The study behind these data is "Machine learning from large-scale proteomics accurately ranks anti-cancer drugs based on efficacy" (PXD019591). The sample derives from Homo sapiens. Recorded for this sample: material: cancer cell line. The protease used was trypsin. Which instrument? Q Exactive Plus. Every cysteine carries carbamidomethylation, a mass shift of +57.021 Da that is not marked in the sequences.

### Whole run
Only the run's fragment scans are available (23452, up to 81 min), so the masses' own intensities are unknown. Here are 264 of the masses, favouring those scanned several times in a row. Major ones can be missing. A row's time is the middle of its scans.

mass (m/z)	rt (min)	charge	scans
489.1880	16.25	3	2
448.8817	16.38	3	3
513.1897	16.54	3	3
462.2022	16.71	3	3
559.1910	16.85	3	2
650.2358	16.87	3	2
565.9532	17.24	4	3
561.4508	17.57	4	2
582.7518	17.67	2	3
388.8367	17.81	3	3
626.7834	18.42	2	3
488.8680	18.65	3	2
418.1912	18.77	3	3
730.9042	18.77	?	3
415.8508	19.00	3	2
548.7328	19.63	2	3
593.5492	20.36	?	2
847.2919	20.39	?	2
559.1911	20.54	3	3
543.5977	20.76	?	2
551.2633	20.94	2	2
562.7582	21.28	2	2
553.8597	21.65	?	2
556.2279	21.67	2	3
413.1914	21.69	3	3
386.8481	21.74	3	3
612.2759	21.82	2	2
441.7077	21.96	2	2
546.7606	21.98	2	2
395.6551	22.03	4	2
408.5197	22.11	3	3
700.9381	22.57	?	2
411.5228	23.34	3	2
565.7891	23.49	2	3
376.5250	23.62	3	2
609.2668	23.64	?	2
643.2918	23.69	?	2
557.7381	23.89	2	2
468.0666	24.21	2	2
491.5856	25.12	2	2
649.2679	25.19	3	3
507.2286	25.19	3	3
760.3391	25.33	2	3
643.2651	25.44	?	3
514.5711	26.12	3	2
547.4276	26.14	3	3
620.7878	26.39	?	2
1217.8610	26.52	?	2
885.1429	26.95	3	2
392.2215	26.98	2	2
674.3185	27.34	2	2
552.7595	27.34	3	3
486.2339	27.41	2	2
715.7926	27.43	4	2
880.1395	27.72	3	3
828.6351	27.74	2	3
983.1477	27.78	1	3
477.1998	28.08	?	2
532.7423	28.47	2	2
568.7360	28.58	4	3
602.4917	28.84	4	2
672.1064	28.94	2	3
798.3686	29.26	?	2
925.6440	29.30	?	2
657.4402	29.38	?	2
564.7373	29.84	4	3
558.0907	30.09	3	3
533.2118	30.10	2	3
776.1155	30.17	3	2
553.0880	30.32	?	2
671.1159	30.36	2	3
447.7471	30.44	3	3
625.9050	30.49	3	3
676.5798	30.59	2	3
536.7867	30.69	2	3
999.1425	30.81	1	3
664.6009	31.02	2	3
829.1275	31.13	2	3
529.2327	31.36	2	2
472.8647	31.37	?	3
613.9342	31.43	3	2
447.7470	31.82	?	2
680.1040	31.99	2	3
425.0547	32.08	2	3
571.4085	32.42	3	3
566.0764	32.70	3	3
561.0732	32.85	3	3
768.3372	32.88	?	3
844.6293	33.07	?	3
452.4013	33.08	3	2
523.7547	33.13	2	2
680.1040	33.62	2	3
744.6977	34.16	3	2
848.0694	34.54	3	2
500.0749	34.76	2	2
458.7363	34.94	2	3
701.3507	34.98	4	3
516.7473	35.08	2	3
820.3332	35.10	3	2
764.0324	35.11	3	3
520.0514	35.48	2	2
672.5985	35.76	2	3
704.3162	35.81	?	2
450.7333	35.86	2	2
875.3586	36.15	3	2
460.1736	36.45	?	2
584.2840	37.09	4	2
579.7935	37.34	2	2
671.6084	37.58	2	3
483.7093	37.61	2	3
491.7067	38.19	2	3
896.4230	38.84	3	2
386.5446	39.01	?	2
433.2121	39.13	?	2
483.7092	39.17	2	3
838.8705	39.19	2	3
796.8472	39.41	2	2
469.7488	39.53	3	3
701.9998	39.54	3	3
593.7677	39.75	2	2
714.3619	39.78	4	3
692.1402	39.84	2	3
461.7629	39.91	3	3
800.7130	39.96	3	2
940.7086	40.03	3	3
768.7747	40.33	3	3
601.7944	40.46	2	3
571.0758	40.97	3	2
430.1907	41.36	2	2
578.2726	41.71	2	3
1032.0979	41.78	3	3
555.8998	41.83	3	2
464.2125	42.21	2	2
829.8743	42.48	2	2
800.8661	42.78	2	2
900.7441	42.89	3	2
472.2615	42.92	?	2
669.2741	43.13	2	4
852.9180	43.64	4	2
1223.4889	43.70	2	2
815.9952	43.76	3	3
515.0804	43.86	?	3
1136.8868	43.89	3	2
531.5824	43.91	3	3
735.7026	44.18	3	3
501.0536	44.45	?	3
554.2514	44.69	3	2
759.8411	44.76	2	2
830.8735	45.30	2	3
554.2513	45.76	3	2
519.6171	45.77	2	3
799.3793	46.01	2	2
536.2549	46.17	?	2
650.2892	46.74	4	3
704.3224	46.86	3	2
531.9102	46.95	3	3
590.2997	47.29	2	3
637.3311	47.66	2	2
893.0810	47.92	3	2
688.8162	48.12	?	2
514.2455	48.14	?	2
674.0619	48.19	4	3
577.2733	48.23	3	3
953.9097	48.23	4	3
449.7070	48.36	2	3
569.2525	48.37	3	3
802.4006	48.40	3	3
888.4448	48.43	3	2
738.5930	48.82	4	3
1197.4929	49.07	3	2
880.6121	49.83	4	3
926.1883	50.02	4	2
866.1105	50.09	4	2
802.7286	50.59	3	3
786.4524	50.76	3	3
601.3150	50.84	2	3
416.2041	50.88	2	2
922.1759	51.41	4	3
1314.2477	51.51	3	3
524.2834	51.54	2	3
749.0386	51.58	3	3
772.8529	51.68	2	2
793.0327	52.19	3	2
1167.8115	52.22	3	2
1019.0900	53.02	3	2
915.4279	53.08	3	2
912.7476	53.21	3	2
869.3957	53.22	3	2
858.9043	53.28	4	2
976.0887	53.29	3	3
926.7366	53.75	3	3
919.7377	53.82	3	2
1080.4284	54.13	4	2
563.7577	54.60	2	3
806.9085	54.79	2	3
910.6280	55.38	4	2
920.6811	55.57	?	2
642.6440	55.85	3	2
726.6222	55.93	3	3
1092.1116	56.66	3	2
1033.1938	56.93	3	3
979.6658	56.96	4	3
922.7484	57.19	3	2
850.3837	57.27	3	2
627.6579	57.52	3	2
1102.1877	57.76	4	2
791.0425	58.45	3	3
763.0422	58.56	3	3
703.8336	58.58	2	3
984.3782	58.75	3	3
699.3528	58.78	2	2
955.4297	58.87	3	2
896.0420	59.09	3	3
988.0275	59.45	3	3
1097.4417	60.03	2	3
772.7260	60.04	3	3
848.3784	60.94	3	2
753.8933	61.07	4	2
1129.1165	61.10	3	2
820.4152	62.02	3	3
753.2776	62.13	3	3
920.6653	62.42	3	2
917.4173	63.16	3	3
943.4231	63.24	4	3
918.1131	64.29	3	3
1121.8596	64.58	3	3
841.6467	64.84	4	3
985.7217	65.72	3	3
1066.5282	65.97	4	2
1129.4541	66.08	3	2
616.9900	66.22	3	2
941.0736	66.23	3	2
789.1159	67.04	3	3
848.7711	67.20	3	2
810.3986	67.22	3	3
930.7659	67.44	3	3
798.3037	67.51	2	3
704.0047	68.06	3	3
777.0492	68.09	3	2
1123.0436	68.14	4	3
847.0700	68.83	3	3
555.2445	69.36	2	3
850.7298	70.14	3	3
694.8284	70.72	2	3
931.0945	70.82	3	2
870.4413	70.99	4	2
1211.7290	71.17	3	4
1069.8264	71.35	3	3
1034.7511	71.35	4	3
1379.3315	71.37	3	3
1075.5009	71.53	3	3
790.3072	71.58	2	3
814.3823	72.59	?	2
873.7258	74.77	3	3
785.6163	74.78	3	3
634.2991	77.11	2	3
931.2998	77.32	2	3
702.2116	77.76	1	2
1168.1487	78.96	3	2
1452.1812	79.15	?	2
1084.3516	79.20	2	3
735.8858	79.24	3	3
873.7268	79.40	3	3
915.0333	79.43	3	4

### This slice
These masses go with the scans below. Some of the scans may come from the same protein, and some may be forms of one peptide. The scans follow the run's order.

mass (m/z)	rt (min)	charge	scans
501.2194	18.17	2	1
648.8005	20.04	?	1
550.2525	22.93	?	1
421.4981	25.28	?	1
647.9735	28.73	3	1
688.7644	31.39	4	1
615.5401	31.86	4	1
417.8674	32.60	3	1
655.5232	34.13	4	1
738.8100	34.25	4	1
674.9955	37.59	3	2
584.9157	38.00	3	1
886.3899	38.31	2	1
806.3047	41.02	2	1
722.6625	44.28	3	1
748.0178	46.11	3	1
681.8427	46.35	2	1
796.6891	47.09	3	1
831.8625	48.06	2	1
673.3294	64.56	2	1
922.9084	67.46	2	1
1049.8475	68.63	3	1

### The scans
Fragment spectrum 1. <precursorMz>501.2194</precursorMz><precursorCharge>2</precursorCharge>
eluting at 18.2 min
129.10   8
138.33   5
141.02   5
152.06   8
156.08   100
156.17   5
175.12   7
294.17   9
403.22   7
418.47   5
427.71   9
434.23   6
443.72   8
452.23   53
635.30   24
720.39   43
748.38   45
Fragment annotation: y(1)+ = 156.08 | b(2)+ = 294.17 | b(4)-H3PO4+ = 434.23 | b(6)-H3PO4+ = 635.30 | b(7)-H3PO4+ = 748.38 | precursor-H3PO4++ = 452.23
Call: RHS(+79.97)ASNLH 65%; RHSAS(+79.97)NLH 35%

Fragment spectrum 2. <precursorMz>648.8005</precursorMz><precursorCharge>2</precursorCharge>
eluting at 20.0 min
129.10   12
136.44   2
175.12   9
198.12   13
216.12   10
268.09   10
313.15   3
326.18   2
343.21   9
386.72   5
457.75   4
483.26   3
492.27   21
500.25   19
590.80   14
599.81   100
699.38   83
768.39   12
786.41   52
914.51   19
Fragment annotation: y(1)+ = 175.12 | y(3)+ = 343.21 | y(7)+ = 699.38 | y(8)+ = 786.41 | y(9)+ = 914.51 | y(9)++ = 457.75 | y(3)-NH3+ = 326.18 | y(5)-H2O+ = 483.26 | y(8)-H2O+ = 768.39 | y(10)-H3PO4++ = 492.27 | b(5)-H3PO4+ = 500.25 | precursor-H3PO4++ = 599.81
Call: SQS(+79.97)KSPTGTPAR 85%; S(+79.97)QSKSPTGTPAR 15%

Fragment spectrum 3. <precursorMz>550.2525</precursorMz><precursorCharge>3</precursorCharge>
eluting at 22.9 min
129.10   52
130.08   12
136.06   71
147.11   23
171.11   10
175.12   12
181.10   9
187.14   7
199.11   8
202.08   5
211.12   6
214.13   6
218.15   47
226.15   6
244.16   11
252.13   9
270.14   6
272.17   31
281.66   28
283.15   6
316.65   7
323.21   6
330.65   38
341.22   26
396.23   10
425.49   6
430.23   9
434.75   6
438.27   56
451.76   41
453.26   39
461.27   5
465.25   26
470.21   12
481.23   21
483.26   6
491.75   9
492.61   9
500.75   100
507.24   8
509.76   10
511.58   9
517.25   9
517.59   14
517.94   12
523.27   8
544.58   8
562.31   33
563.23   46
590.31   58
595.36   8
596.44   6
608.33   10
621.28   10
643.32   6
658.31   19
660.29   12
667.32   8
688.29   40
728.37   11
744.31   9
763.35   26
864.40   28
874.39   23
Fragment annotation: y(1)+ = 147.11 | y(2)+ = 218.15 | y(5)+ = 507.24 | y(6)+ = 621.28 | y(8)+ = 763.35 | y(9)+ = 864.40 | y(10)++ = 481.23 | b(2)+ = 214.13 | b(6)+ = 688.29 | y(1)-H2O+ = 129.10 | y(1)-NH3+ = 130.08 | b(3)-H3PO4+ = 283.15 | b(4)-H3PO4+ = 396.23 | b(5)-H3PO4+ = 453.26 | b(6)-H3PO4+ = 590.31 | b(9)-H3PO4++ = 430.23 | b(9)-H2O++ = 470.21 | b(11)-NH3++ = 563.23 | b(14)-H3PO4++ = 667.32 | precursor-H3PO4+++ = 517.59 | internal-PTA-H2O = 252.13 | internal-PTA = 270.14
Call: RGS(+79.97)LGHPTAANSSDAK 99%

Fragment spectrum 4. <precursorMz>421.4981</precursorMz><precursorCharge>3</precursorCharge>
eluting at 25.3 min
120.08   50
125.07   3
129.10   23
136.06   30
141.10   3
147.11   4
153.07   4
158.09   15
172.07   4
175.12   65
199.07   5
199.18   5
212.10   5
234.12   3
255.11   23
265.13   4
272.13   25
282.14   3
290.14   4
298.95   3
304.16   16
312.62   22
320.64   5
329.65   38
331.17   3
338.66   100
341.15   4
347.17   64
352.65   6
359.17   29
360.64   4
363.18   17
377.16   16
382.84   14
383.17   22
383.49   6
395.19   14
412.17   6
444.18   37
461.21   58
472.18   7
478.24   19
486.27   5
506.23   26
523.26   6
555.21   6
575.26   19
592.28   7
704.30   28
Fragment annotation: y(1)+ = 175.12 | y(2)+ = 290.14 | y(3)+ = 347.17 | y(4)+ = 461.21 | b(2)+ = 272.13 | b(3)+ = 359.17 | b(4)+ = 506.23 | y(1)-NH3+ = 158.09 | y(4)-NH3+ = 444.18 | b(2)-NH3+ = 255.11 | b(5)-H3PO4+ = 575.26 | b(6)-H3PO4+ = 704.30 | b(6)-H3PO4++ = 352.65 | a(3)+ = 331.17 | a(4)+ = 478.24 | internal-NG = 172.07 | Imm-F = 120.08
Call: DRSFS(+79.97)ENGDR 99%

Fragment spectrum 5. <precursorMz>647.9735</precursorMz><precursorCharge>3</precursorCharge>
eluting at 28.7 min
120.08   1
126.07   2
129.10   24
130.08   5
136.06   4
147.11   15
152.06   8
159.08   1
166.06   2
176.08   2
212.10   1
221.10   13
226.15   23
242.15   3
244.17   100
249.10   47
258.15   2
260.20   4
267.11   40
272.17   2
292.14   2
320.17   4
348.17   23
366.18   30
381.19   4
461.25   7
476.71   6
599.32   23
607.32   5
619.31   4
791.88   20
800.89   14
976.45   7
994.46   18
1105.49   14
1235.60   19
Fragment annotation: y(1)+ = 147.11 | y(2)+ = 244.17 | b(2)+ = 267.11 | b(3)+ = 366.18 | b(5)+ = 607.32 | y(1)-H2O+ = 129.10 | y(1)-NH3+ = 130.08 | y(2)-H2O+ = 226.15 | y(11)-H3PO4++ = 619.31 | b(2)-H2O+ = 249.10 | b(3)-H2O+ = 348.17 | b(4)-H2O+ = 461.25 | b(14)-H3PO4++ = 800.89 | internal-LQ = 242.15 | internal-HKD = 381.19
Call: EHVLQSSLS(+79.97)QEHKDPK 30%; EHVLQSS(+79.97)LSQEHKDPK 30%; EHVLQS(+79.97)SLSQEHKDPK 25%

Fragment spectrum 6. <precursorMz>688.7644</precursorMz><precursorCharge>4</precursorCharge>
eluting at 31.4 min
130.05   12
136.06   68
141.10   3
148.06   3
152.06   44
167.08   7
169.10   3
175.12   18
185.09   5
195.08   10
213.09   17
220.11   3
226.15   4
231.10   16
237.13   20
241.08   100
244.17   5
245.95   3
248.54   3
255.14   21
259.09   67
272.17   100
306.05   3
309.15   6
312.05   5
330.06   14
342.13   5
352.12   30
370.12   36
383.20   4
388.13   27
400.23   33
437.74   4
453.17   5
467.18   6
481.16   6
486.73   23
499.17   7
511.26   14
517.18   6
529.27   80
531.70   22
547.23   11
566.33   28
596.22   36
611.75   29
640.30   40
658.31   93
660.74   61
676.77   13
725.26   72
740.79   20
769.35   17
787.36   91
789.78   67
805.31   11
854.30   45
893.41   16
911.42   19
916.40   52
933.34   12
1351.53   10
Fragment annotation: y(1)+ = 175.12 | y(2)+ = 272.17 | y(3)+ = 400.23 | y(4)+ = 529.27 | y(5)+ = 658.31 | y(6)+ = 787.36 | y(7)+ = 916.40 | b(2)+ = 237.13 | b(7)+ = 933.34 | b(7)++ = 467.18 | b(8)++ = 531.70 | b(9)++ = 596.22 | b(10)++ = 660.74 | b(11)++ = 725.26 | b(12)++ = 789.78 | b(13)++ = 854.30 | y(2)-NH3+ = 255.14 | y(3)-NH3+ = 383.20 | y(4)-H2O+ = 511.26 | y(6)-H2O+ = 769.35 | b(9)-H3PO4++ = 547.23 | b(10)-H3PO4++ = 611.75 | b(11)-H3PO4+ = 1351.53 | b(12)-H3PO4++ = 740.79 | b(13)-H3PO4++ = 805.31 | internal-EE-CO = 231.10 | internal-EE-H2O = 241.08 | internal-EE = 259.09 | internal-EEE-H2O = 370.12 | internal-EEE = 388.13 | internal-EEEE = 517.18
Call: VHDRS(+79.97)EEEEEEEEEEEEEQPR 99%

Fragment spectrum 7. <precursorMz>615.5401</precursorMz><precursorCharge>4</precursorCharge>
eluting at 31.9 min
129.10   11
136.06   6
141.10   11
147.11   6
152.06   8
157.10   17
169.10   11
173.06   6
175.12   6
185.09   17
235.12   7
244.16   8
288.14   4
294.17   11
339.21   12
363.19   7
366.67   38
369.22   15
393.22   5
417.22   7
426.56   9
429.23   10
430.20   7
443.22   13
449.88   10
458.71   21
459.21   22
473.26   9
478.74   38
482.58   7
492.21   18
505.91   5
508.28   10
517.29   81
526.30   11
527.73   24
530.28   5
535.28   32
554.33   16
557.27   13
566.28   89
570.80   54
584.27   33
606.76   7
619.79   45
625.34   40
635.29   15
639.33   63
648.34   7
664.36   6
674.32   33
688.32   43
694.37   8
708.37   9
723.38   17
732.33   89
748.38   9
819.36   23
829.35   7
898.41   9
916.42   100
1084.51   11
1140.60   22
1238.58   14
Fragment annotation: y(1)+ = 147.11 | y(2)+ = 244.16 | y(6)+ = 635.29 | y(7)+ = 732.33 | y(7)++ = 366.67 | y(8)+ = 819.36 | y(9)+ = 916.42 | y(9)++ = 458.71 | y(11)+ = 1084.51 | b(2)+ = 294.17 | b(8)++ = 492.21 | b(9)++ = 527.73 | b(10)++ = 584.27 | b(11)+ = 1238.58 | b(11)++ = 619.79 | b(12)++ = 688.32 | b(12)+++ = 459.21 | y(1)-H2O+ = 129.10 | y(3)-H2O++ = 157.10 | y(9)-H2O+ = 898.41 | b(3)-H3PO4+ = 363.19 | b(7)-H3PO4+ = 748.38 | b(8)-H3PO4++ = 443.22 | b(10)-H3PO4++ = 535.28 | b(11)-H3PO4+ = 1140.60 | b(11)-H3PO4++ = 570.80 | b(12)-H3PO4++ = 639.33 | b(14)-H3PO4++ = 723.38 | internal-PA-CO = 141.10 | internal-PA = 169.10 | internal-PS = 185.09 | internal-HP = 235.12 | internal-HALA = 393.22
Call: RHS(+79.97)ASNLHALAHPAPSPGSCSPK 65%; RHSAS(+79.97)NLHALAHPAPSPGSCSPK 35%

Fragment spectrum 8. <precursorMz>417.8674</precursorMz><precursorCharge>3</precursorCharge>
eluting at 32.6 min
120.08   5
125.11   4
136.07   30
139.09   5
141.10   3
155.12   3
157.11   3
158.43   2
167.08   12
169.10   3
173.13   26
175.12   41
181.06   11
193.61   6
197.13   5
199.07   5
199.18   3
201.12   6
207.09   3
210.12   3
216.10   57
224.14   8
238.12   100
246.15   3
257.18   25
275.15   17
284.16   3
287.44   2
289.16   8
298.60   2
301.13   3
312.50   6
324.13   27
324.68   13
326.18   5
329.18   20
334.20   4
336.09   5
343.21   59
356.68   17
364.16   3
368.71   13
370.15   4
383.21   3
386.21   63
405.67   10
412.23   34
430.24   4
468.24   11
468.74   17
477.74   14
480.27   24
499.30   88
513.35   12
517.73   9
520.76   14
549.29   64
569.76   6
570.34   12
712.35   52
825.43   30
Fragment annotation: y(1)+ = 175.12 | y(2)+ = 289.16 | y(3)+ = 386.21 | y(3)++ = 193.61 | y(5)++ = 370.15 | y(6)++ = 405.67 | b(2)+ = 201.12 | b(3)+ = 329.18 | y(1)-H2O+ = 157.11 | y(6)-H3PO4+ = 712.35 | y(6)-H3PO4++ = 356.68 | y(7)-H3PO4+ = 825.43 | y(8)-NH3++ = 517.73 | a(2)+ = 173.13
Call: SLQLAS(+79.97)WPNR 99%

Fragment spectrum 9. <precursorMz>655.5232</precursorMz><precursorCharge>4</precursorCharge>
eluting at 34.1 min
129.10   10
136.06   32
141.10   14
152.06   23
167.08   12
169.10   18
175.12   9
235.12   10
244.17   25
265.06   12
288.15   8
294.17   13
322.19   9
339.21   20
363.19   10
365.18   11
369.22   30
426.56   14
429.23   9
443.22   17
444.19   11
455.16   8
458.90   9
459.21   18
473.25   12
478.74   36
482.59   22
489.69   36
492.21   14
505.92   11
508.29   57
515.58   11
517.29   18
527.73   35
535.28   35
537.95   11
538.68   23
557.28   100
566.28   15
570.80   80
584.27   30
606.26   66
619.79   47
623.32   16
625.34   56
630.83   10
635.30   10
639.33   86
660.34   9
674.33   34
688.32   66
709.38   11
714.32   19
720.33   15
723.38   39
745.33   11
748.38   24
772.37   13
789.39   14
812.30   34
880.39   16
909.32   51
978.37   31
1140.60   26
Fragment annotation: y(2)+ = 244.17 | y(7)+ = 812.30 | y(9)++ = 538.68 | b(2)+ = 294.17 | b(8)++ = 492.21 | b(9)++ = 527.73 | b(10)++ = 584.27 | b(11)++ = 619.79 | b(12)++ = 688.32 | b(12)+++ = 459.21 | b(14)++ = 772.37 | y(1)-H2O+ = 129.10 | y(7)-H3PO4+ = 714.32 | y(9)-H3PO4+ = 978.37 | y(9)-H3PO4++ = 489.69 | b(3)-H3PO4+ = 363.19 | b(6)-H3PO4+ = 635.30 | b(7)-H3PO4+ = 748.38 | b(8)-H3PO4++ = 443.22 | b(9)-H3PO4++ = 478.74 | b(10)-H3PO4++ = 535.28 | b(11)-H3PO4+ = 1140.60 | b(11)-H3PO4++ = 570.80 | b(12)-H3PO4++ = 639.33 | b(14)-H3PO4++ = 723.38 | internal-PA-CO = 141.10 | internal-PA = 169.10 | internal-HP = 235.12 | internal-PS(+79.97) = 265.06 | internal-LHA = 322.19
Call: RHS(+79.97)ASNLHALAHPAPS(+79.97)PGSCS(+79.97)PK 50%; RHSAS(+79.97)NLHALAHPAPS(+79.97)PGSCS(+79.97)PK 30%; RHS(+79.97)ASNLHALAHPAPS(+79.97)PGS(+79.97)CSPK 10%; RHSAS(+79.97)NLHALAHPAPS(+79.97)PGS(+79.97)CSPK 5%

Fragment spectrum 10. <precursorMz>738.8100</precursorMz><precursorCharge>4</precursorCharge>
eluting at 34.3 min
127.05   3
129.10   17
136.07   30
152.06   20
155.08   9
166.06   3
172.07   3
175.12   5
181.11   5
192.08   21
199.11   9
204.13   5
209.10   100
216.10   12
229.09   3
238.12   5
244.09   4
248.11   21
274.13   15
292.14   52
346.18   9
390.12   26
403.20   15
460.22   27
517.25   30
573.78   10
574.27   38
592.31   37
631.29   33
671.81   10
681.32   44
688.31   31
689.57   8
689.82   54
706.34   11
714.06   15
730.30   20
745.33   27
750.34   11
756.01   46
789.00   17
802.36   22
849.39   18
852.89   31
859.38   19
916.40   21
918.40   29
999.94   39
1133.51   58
Fragment annotation: y(1)+ = 175.12 | y(4)+ = 346.18 | y(5)+ = 403.20 | y(6)+ = 460.22 | y(7)+ = 517.25 | y(8)+ = 574.27 | y(9)+ = 631.29 | y(10)+ = 688.31 | y(11)+ = 745.33 | y(12)+ = 802.36 | y(13)+ = 859.38 | y(14)+ = 916.40 | b(2)+ = 209.10 | b(3)+ = 390.12 | b(4)++ = 244.09 | b(15)++ = 849.39 | y(23)-H3PO4++ = 852.89 | y(24)-H3PO4++ = 918.40 | y(25)-H3PO4++ = 999.94 | y(28)-H3PO4++ = 1133.51 | b(3)-H3PO4+ = 292.14 | a(2)+ = 181.11 | precursor-H3PO4++++ = 714.06 | internal-PG = 155.08 | internal-GGG = 172.07 | internal-PT = 199.11 | internal-GGGG = 229.09
Call: AHT(+79.97)PTPGIYMGRPTHS(+79.97)GGGGGGGGGGGGGGGGR isolated at M+1 75%; AHT(+79.97)PTPGIYMGRPT(+79.97)HSGGGGGGGGGGGGGGGGR isolated at M+1 20%

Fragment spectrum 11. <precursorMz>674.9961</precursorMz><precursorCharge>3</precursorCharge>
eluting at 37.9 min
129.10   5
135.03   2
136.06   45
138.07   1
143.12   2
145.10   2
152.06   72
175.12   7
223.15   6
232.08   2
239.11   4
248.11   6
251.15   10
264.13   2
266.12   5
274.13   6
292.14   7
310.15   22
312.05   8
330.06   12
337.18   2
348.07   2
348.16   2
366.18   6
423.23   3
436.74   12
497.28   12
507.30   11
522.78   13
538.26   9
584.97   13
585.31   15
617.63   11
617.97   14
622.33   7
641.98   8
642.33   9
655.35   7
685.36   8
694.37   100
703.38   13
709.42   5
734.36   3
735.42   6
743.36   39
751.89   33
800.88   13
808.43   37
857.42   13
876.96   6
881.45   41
Fragment annotation: y(1)+ = 175.12 | y(5)+ = 497.28 | y(7)+ = 655.35 | y(9)+ = 881.45 | y(14)++ = 743.36 | y(15)++ = 800.88 | y(16)++ = 857.42 | y(17)+++ = 617.63 | b(3)+ = 310.15 | b(4)+ = 423.23 | b(5)+ = 538.26 | y(14)-H3PO4++ = 694.37 | y(14)-H2O++ = 734.36 | y(15)-H3PO4++ = 751.89 | y(16)-H3PO4++ = 808.43 | y(17)-H3PO4++ = 876.96 | b(3)-H2O+ = 292.14 | b(10)-H3PO4++ = 522.78 | a(2)+ = 145.10 | internal-HL-CO = 223.15 | internal-TH = 239.11 | internal-HL = 251.15 | internal-HLD = 366.18 | y(17)+++ isotope = 617.97
Call: ATHLDPARLS(+79.97)PESAPGPAR 90%

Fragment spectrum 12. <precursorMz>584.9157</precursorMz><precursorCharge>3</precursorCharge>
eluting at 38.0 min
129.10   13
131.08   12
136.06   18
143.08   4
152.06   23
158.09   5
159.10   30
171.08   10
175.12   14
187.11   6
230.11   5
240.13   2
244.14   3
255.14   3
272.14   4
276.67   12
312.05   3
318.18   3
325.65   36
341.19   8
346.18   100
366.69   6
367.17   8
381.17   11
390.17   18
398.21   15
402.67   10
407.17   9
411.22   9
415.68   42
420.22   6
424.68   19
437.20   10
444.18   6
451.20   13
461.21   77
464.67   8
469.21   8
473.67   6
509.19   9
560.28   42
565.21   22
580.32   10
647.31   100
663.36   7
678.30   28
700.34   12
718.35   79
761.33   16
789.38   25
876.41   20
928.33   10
Fragment annotation: y(1)+ = 175.12 | y(3)+ = 346.18 | y(4)+ = 461.21 | y(5)+ = 560.28 | y(6)+ = 647.31 | y(7)+ = 718.35 | y(8)+ = 789.38 | y(9)+ = 876.41 | b(2)+ = 244.14 | y(1)-NH3+ = 158.09 | y(2)-NH3+ = 272.14 | y(4)-NH3+ = 444.18 | y(7)-H2O+ = 700.34 | b(4)-H3PO4+ = 398.21 | b(5)-H3PO4+ = 565.21 | b(6)-H3PO4+ = 678.30 | b(7)-H3PO4++ = 390.17 | b(8)-H2O++ = 473.67 | b(9)-H3PO4++ = 469.21 | b(9)-H2O++ = 509.19 | internal-AA = 143.08 | internal-SV = 187.11 | internal-SAA = 230.11
Call: SRT(+79.97)AS(+79.97)LTSAASVDGNR 70%; S(+79.97)RTAS(+79.97)LTSAASVDGNR 25%

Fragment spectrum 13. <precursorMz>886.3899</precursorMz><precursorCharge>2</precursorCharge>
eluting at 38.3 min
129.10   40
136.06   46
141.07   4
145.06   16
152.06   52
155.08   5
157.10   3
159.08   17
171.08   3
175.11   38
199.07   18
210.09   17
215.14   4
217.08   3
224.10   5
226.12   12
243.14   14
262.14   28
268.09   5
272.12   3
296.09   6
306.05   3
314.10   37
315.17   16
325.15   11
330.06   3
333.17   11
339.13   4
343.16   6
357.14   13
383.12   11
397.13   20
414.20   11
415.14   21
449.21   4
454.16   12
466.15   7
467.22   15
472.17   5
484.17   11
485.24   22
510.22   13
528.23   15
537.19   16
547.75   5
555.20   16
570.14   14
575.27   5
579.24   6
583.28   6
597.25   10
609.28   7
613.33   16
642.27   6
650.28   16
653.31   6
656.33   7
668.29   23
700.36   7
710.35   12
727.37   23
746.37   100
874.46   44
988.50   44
Fragment annotation: y(2)+ = 175.11 | y(3)+ = 262.14 | y(4)+ = 333.17 | y(9)+ = 746.37 | y(10)+ = 874.46 | y(11)+ = 988.50 | b(2)+ = 159.08 | b(5)+ = 570.14 | y(2)-H2O+ = 157.10 | y(4)-H2O+ = 315.17 | b(2)-H2O+ = 141.07 | b(4)-H3PO4+ = 357.14 | b(5)-H3PO4+ = 472.17 | internal-PGST = 343.16 | internal-PGSTA = 414.20 | internal-PGSTAA = 485.24
Call: ASS(+79.97)EDTLNKPGSTAASGV 85%; AS(+79.97)SEDTLNKPGSTAASGV 10%

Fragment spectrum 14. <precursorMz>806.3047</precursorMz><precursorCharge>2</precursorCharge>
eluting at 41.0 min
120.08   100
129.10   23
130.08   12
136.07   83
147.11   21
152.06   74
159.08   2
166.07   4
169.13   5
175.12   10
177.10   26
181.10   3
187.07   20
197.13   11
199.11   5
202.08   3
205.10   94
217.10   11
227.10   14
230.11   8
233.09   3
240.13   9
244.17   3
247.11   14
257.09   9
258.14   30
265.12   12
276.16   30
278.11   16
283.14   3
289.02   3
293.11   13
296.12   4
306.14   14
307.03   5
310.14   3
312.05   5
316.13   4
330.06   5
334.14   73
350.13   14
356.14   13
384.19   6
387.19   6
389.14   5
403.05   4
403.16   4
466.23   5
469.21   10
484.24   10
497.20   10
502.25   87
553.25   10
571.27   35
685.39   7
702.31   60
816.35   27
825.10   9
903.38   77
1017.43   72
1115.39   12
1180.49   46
Fragment annotation: y(1)+ = 147.11 | y(2)+ = 276.16 | y(4)+ = 502.25 | y(9)+ = 1115.39 | b(2)+ = 205.10 | b(3)+ = 334.14 | b(4)+ = 497.20 | y(1)-H2O+ = 129.10 | y(1)-NH3+ = 130.08 | y(2)-H2O+ = 258.14 | y(3)-H2O+ = 387.19 | y(4)-H2O+ = 484.24 | y(5)-H3PO4+ = 571.27 | y(6)-H3PO4+ = 702.31 | y(7)-H3PO4+ = 816.35 | y(8)-H3PO4+ = 903.38 | y(9)-H3PO4+ = 1017.43 | y(10)-H3PO4+ = 1180.49 | b(3)-H2O+ = 316.13 | a(2)+ = 177.10 | a(3)+ = 306.14 | a(4)+ = 469.21 | internal-GE-CO = 159.08 | internal-GE = 187.07 | internal-PE-CO = 199.11 | internal-NS = 202.08 | internal-PE = 227.10 | internal-EY-CO = 265.12 | internal-YN = 278.11 | internal-EY = 293.11 | internal-GEY = 350.13 | internal-PEE = 356.14 | Imm-F = 120.08
Call: FGEYNSNMS(+79.97)PEEK 99%

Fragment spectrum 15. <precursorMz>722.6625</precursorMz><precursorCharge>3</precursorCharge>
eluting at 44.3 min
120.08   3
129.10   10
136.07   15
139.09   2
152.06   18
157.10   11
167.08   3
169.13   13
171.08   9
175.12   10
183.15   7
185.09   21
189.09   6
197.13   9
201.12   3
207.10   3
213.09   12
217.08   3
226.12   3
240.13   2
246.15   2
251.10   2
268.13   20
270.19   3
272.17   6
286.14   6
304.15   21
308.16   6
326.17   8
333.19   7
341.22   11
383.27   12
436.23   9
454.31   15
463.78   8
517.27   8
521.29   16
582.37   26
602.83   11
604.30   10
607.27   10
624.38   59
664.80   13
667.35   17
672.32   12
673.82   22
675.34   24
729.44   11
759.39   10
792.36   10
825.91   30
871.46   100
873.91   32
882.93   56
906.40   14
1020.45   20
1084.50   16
Fragment annotation: y(2)+ = 207.10 | y(3)+ = 304.15 | b(2)+ = 270.19 | b(3)+ = 383.27 | b(4)+ = 454.31 | b(5)+ = 582.37 | b(6)+ = 729.44 | y(2)-H2O+ = 189.09 | y(3)-H2O+ = 286.14 | b(8)-H3PO4++ = 463.78 | b(9)-H3PO4++ = 521.29 | b(10)-H3PO4++ = 602.83 | b(11)-H3PO4++ = 667.35 | b(14)-H3PO4++ = 825.91 | b(15)-H3PO4++ = 882.93 | Imm-F = 120.08
Call: RIIAQFS(+79.97)KDYETTDNPST 99%

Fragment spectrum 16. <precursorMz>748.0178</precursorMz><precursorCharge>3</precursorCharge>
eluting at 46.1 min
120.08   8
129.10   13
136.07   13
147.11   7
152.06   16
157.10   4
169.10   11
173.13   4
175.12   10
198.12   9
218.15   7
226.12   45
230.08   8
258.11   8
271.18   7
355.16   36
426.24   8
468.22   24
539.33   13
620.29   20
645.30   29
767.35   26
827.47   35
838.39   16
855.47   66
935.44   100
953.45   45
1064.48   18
Fragment annotation: y(1)+ = 147.11 | y(2)+ = 218.15 | y(6)+ = 620.29 | y(7)+ = 767.35 | y(8)+ = 838.39 | y(9)+ = 935.44 | y(9)++ = 468.22 | y(10)+ = 1064.48 | y(12)++ = 645.30 | b(9)+ = 953.45 | y(1)-H2O+ = 129.10 | b(4)-H3PO4+ = 426.24 | b(5)-H3PO4+ = 539.33 | b(9)-H3PO4+ = 855.47 | internal-AP = 169.10 | internal-PQ-CO = 198.12 | internal-PQ = 226.12 | internal-QE = 258.11 | internal-PQE = 355.16 | Imm-F = 120.08
Call: SRLS(+79.97)LSTGAPQEPAFSGEEAK 55%; S(+79.97)RLSLSTGAPQEPAFSGEEAK 35%; SRLSLS(+79.97)TGAPQEPAFSGEEAK 5%

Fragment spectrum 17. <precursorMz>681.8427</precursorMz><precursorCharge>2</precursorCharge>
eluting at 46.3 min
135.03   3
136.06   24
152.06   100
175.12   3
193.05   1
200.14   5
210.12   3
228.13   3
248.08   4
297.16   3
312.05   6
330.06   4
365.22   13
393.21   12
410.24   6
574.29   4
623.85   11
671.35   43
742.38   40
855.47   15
Fragment annotation: y(1)+ = 175.12 | y(5)+ = 574.29 | y(6)+ = 671.35 | y(7)+ = 742.38 | y(8)+ = 855.47 | b(2)+ = 228.13 | b(2)-H2O+ = 210.12 | b(3)-H3PO4+ = 297.16 | b(4)-H3PO4+ = 410.24 | a(2)+ = 200.14
Call: QVS(+79.97)LIAPPQSSR 99%

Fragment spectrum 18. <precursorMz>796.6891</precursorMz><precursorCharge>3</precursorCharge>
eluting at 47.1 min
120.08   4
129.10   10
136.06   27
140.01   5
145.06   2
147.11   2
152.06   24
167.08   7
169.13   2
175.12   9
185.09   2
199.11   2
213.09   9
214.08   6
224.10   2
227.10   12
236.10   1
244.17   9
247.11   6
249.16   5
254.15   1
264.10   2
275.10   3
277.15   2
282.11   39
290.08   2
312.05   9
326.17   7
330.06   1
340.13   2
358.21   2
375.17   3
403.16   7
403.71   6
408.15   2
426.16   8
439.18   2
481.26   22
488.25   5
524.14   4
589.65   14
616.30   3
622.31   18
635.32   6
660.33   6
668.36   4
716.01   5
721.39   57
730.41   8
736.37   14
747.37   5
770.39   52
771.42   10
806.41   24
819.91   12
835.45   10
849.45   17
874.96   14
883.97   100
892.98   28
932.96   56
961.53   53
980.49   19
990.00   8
Fragment annotation: y(1)+ = 175.12 | y(5)+ = 668.36 | y(8)+ = 961.53 | y(8)++ = 481.26 | y(13)++ = 770.39 | y(14)++ = 819.91 | y(16)++ = 932.96 | b(2)+ = 145.06 | b(3)+ = 312.05 | b(5)+ = 524.14 | y(5)-NH3++ = 326.17 | y(13)-H3PO4++ = 721.39 | y(15)-H3PO4++ = 835.45 | y(16)-H3PO4++ = 883.97 | y(18)-H3PO4++ = 990.00 | b(3)-H3PO4+ = 214.08 | b(5)-H3PO4+ = 426.16 | internal-PS-H2O = 167.08 | internal-PS = 185.09 | internal-PE-CO = 199.11 | internal-PD = 213.09 | internal-PE = 227.10 | internal-PDPE = 439.18
Call: SGS(+79.97)PDPEVPSRAS(+79.97)PPVWHAVR 75%; SGS(+79.97)PDPEVPS(+79.97)RASPPVWHAVR 10%; S(+79.97)GSPDPEVPSRAS(+79.97)PPVWHAVR 5%

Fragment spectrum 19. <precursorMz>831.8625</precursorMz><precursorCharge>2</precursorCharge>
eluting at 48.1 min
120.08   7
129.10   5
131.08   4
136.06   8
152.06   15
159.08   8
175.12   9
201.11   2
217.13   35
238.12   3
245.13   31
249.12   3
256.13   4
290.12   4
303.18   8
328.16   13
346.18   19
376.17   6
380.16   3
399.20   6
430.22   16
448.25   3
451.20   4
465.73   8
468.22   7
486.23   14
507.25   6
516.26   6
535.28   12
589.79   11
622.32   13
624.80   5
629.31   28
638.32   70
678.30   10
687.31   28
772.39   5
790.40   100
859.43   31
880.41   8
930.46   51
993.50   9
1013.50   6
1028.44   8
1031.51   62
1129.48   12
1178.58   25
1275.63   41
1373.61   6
Fragment annotation: y(1)+ = 175.12 | y(4)+ = 448.25 | y(5)+ = 535.28 | y(6)+ = 622.32 | y(8)+ = 790.40 | y(10)+ = 1028.44 | y(11)+ = 1129.48 | y(13)+ = 1373.61 | y(13)++ = 687.31 | b(2)+ = 159.08 | b(3)+ = 290.12 | y(8)-H2O+ = 772.39 | y(9)-H3PO4+ = 859.43 | y(9)-H3PO4++ = 430.22 | y(10)-H3PO4+ = 930.46 | y(10)-H3PO4++ = 465.73 | y(11)-H3PO4+ = 1031.51 | y(11)-H3PO4++ = 516.26 | y(12)-H3PO4+ = 1178.58 | y(12)-H3PO4++ = 589.79 | y(13)-H3PO4+ = 1275.63 | y(13)-H3PO4++ = 638.32 | y(13)-H2O++ = 678.30 | a(2)+ = 131.08 | internal-PF-CO = 217.13 | internal-PAS-H2O = 238.12 | internal-PF = 245.13 | internal-FT = 249.12 | internal-PAS = 256.13 | internal-PFT-H2O = 328.16 | internal-PFT = 346.18 | internal-MPF = 376.17 | Imm-F = 120.08
Call: SAMPFTAS(+79.97)PASSTTAR 99%

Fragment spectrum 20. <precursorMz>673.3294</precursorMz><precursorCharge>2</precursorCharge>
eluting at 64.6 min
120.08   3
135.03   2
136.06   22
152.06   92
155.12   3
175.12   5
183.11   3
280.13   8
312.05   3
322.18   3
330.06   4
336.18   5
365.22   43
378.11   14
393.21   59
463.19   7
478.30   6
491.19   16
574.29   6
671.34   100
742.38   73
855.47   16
Against scan 17, the neutral mass is about 17.03 Da lighter. The peaks in common include that scan's y(1)+, y(5)+, y(6)+, y(7)+ and y(8)+.
Fragment annotation: y(1)+ = 175.12 | y(5)+ = 574.29 | y(6)+ = 671.34 | y(6)++ = 336.18 | y(7)+ = 742.38 | y(8)+ = 855.47 | b(3)+ = 378.11 | b(4)+ = 491.19 | b(3)-H3PO4+ = 280.13 | b(4)-H3PO4+ = 393.21 | a(2)+ = 183.11 | a(4)+ = 463.19
Call: (-17.03)-QVS(+79.97)LIAPPQSSR 99%

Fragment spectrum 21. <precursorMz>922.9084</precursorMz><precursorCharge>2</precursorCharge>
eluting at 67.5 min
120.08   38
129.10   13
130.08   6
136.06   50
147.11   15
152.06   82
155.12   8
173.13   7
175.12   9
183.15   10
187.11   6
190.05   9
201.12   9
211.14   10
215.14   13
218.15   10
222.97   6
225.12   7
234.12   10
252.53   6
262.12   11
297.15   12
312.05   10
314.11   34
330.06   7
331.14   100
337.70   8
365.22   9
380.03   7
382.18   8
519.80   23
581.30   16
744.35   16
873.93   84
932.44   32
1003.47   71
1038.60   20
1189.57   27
Fragment annotation: y(1)+ = 147.11 | y(2)+ = 218.15 | y(3)+ = 365.22 | y(5)+ = 581.30 | y(6)+ = 744.35 | y(8)+ = 932.44 | y(9)+ = 1003.47 | y(11)+ = 1189.57 | b(2)+ = 262.12 | y(1)-H2O+ = 129.10 | y(1)-NH3+ = 130.08 | y(2)-NH3+ = 201.12 | b(3)-H3PO4+ = 331.14 | a(2)+ = 234.12 | precursor-H3PO4++ = 873.93 | internal-SV = 187.11 | Imm-F = 120.08
Call: NFS(+79.97)INSVASTYSEFAK 98%

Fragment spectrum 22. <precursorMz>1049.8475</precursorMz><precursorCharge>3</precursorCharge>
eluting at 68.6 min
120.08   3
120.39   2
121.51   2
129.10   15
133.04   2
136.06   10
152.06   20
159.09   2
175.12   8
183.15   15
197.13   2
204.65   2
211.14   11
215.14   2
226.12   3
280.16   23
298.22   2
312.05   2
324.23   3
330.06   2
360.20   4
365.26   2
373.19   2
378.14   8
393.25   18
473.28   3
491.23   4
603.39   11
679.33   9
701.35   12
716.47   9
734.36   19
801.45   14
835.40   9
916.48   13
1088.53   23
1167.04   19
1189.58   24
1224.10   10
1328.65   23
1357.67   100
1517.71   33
Fragment annotation: y(1)+ = 175.12 | y(3)+ = 360.20 | y(4)+ = 473.28 | y(7)+ = 801.45 | y(8)+ = 916.48 | y(10)+ = 1088.53 | y(11)+ = 1189.58 | y(13)+ = 1357.67 | y(13)++ = 679.33 | y(14)+ = 1517.71 | y(22)++ = 1224.10 | b(2)+ = 211.14 | b(3)+ = 324.23 | b(4)+ = 491.23 | b(4)-H3PO4+ = 393.25 | b(6)-H3PO4+ = 603.39 | b(7)-H3PO4+ = 716.47 | a(2)+ = 183.15 | internal-IT-H2O = 197.13 | internal-IT = 215.14 | internal-PLS(+79.97) = 378.14 | Imm-C(cam) = 133.04
Call: LPLS(+79.97)PIITLEEDTKCPATGDDLQSLGQR 99%

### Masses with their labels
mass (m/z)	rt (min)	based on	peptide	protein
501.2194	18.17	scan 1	RHS(+79.97)ASNLH (site uncertain)	ZFP36L2
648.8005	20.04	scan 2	SQS(+79.97)KSPTGTPAR (site uncertain)	TRA2A
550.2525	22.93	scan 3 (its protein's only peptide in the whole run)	RGS(+79.97)LGHPTAANSSDAK	ATOSB (rests on one peptide)
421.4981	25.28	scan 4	DRSFS(+79.97)ENGDR	ZFP36L2
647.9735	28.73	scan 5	EHVLQSSLS(+79.97)QEHKDPK (site uncertain)	RFX5
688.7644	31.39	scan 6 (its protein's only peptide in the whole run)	VHDRS(+79.97)EEEEEEEEEEEEEQPR	DCAF8 (rests on one peptide)
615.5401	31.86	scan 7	RHS(+79.97)ASNLHALAHPAPSPGSCSPK (site uncertain)	ZFP36L2
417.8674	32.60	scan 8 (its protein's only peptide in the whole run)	SLQLAS(+79.97)WPNR	RNF26 (rests on one peptide)
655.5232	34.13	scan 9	RHS(+79.97)ASNLHALAHPAPS(+79.97)PGSCS(+79.97)PK (site uncertain)	ZFP36L2
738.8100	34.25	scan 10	AHT(+79.97)PTPGIYMGRPTHS(+79.97)GGGGGGGGGGGGGGGGR isolated at M+1 (site uncertain)	TRA2A
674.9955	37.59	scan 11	ATHLDPARLS(+79.97)PESAPGPAR	EZHIP
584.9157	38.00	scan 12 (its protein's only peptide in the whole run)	SRT(+79.97)AS(+79.97)LTSAASVDGNR (site uncertain)	NDRG2 (rests on one peptide)
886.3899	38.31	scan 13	ASS(+79.97)EDTLNKPGSTAASGV (site uncertain)	SPECC1
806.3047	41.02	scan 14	FGEYNSNMS(+79.97)PEEK	NOP14
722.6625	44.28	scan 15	RIIAQFS(+79.97)KDYETTDNPST	NHSL2
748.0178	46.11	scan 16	SRLS(+79.97)LSTGAPQEPAFSGEEAK (site uncertain)	KDM4B
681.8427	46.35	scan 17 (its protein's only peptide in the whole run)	QVS(+79.97)LIAPPQSSR	ZFP64 (or a close relative) (rests on one peptide)
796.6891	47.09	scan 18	SGS(+79.97)PDPEVPSRAS(+79.97)PPVWHAVR (site uncertain)	EZHIP
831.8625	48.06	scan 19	SAMPFTAS(+79.97)PASSTTAR	PDLIM1
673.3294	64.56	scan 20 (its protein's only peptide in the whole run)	(-17.03)-QVS(+79.97)LIAPPQSSR	ZFP64 (or a close relative) (rests on one peptide)
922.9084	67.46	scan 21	NFS(+79.97)INSVASTYSEFAK	PRC1
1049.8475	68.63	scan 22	LPLS(+79.97)PIITLEEDTKCPATGDDLQSLGQR	NHSL2

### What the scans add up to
- Scans 1, 4, 7 and 9: 3 peptides of mRNA decay activator protein ZFP36L2 (ZFP36L2, P47974). These scans cover residues 55-77 and 121-130 of its 494 residues.
- Scans 2 and 10: 2 peptides of Transformer-2 protein homolog alpha (TRA2A, Q13595). These scans cover residues 16-27 and 200-232 of its 282 residues.
- Scans 11 and 18: 2 peptides of EZH inhibitory protein (EZHIP, Q86X51). These scans cover residues 250-268 and 385-405 of its 503 residues.
- Scans 15 and 22: 2 peptides of NHS-like protein 2 (NHSL2, Q5HYW2). These scans cover residues 1031-1058 and 1208-1225 of its 1225 residues.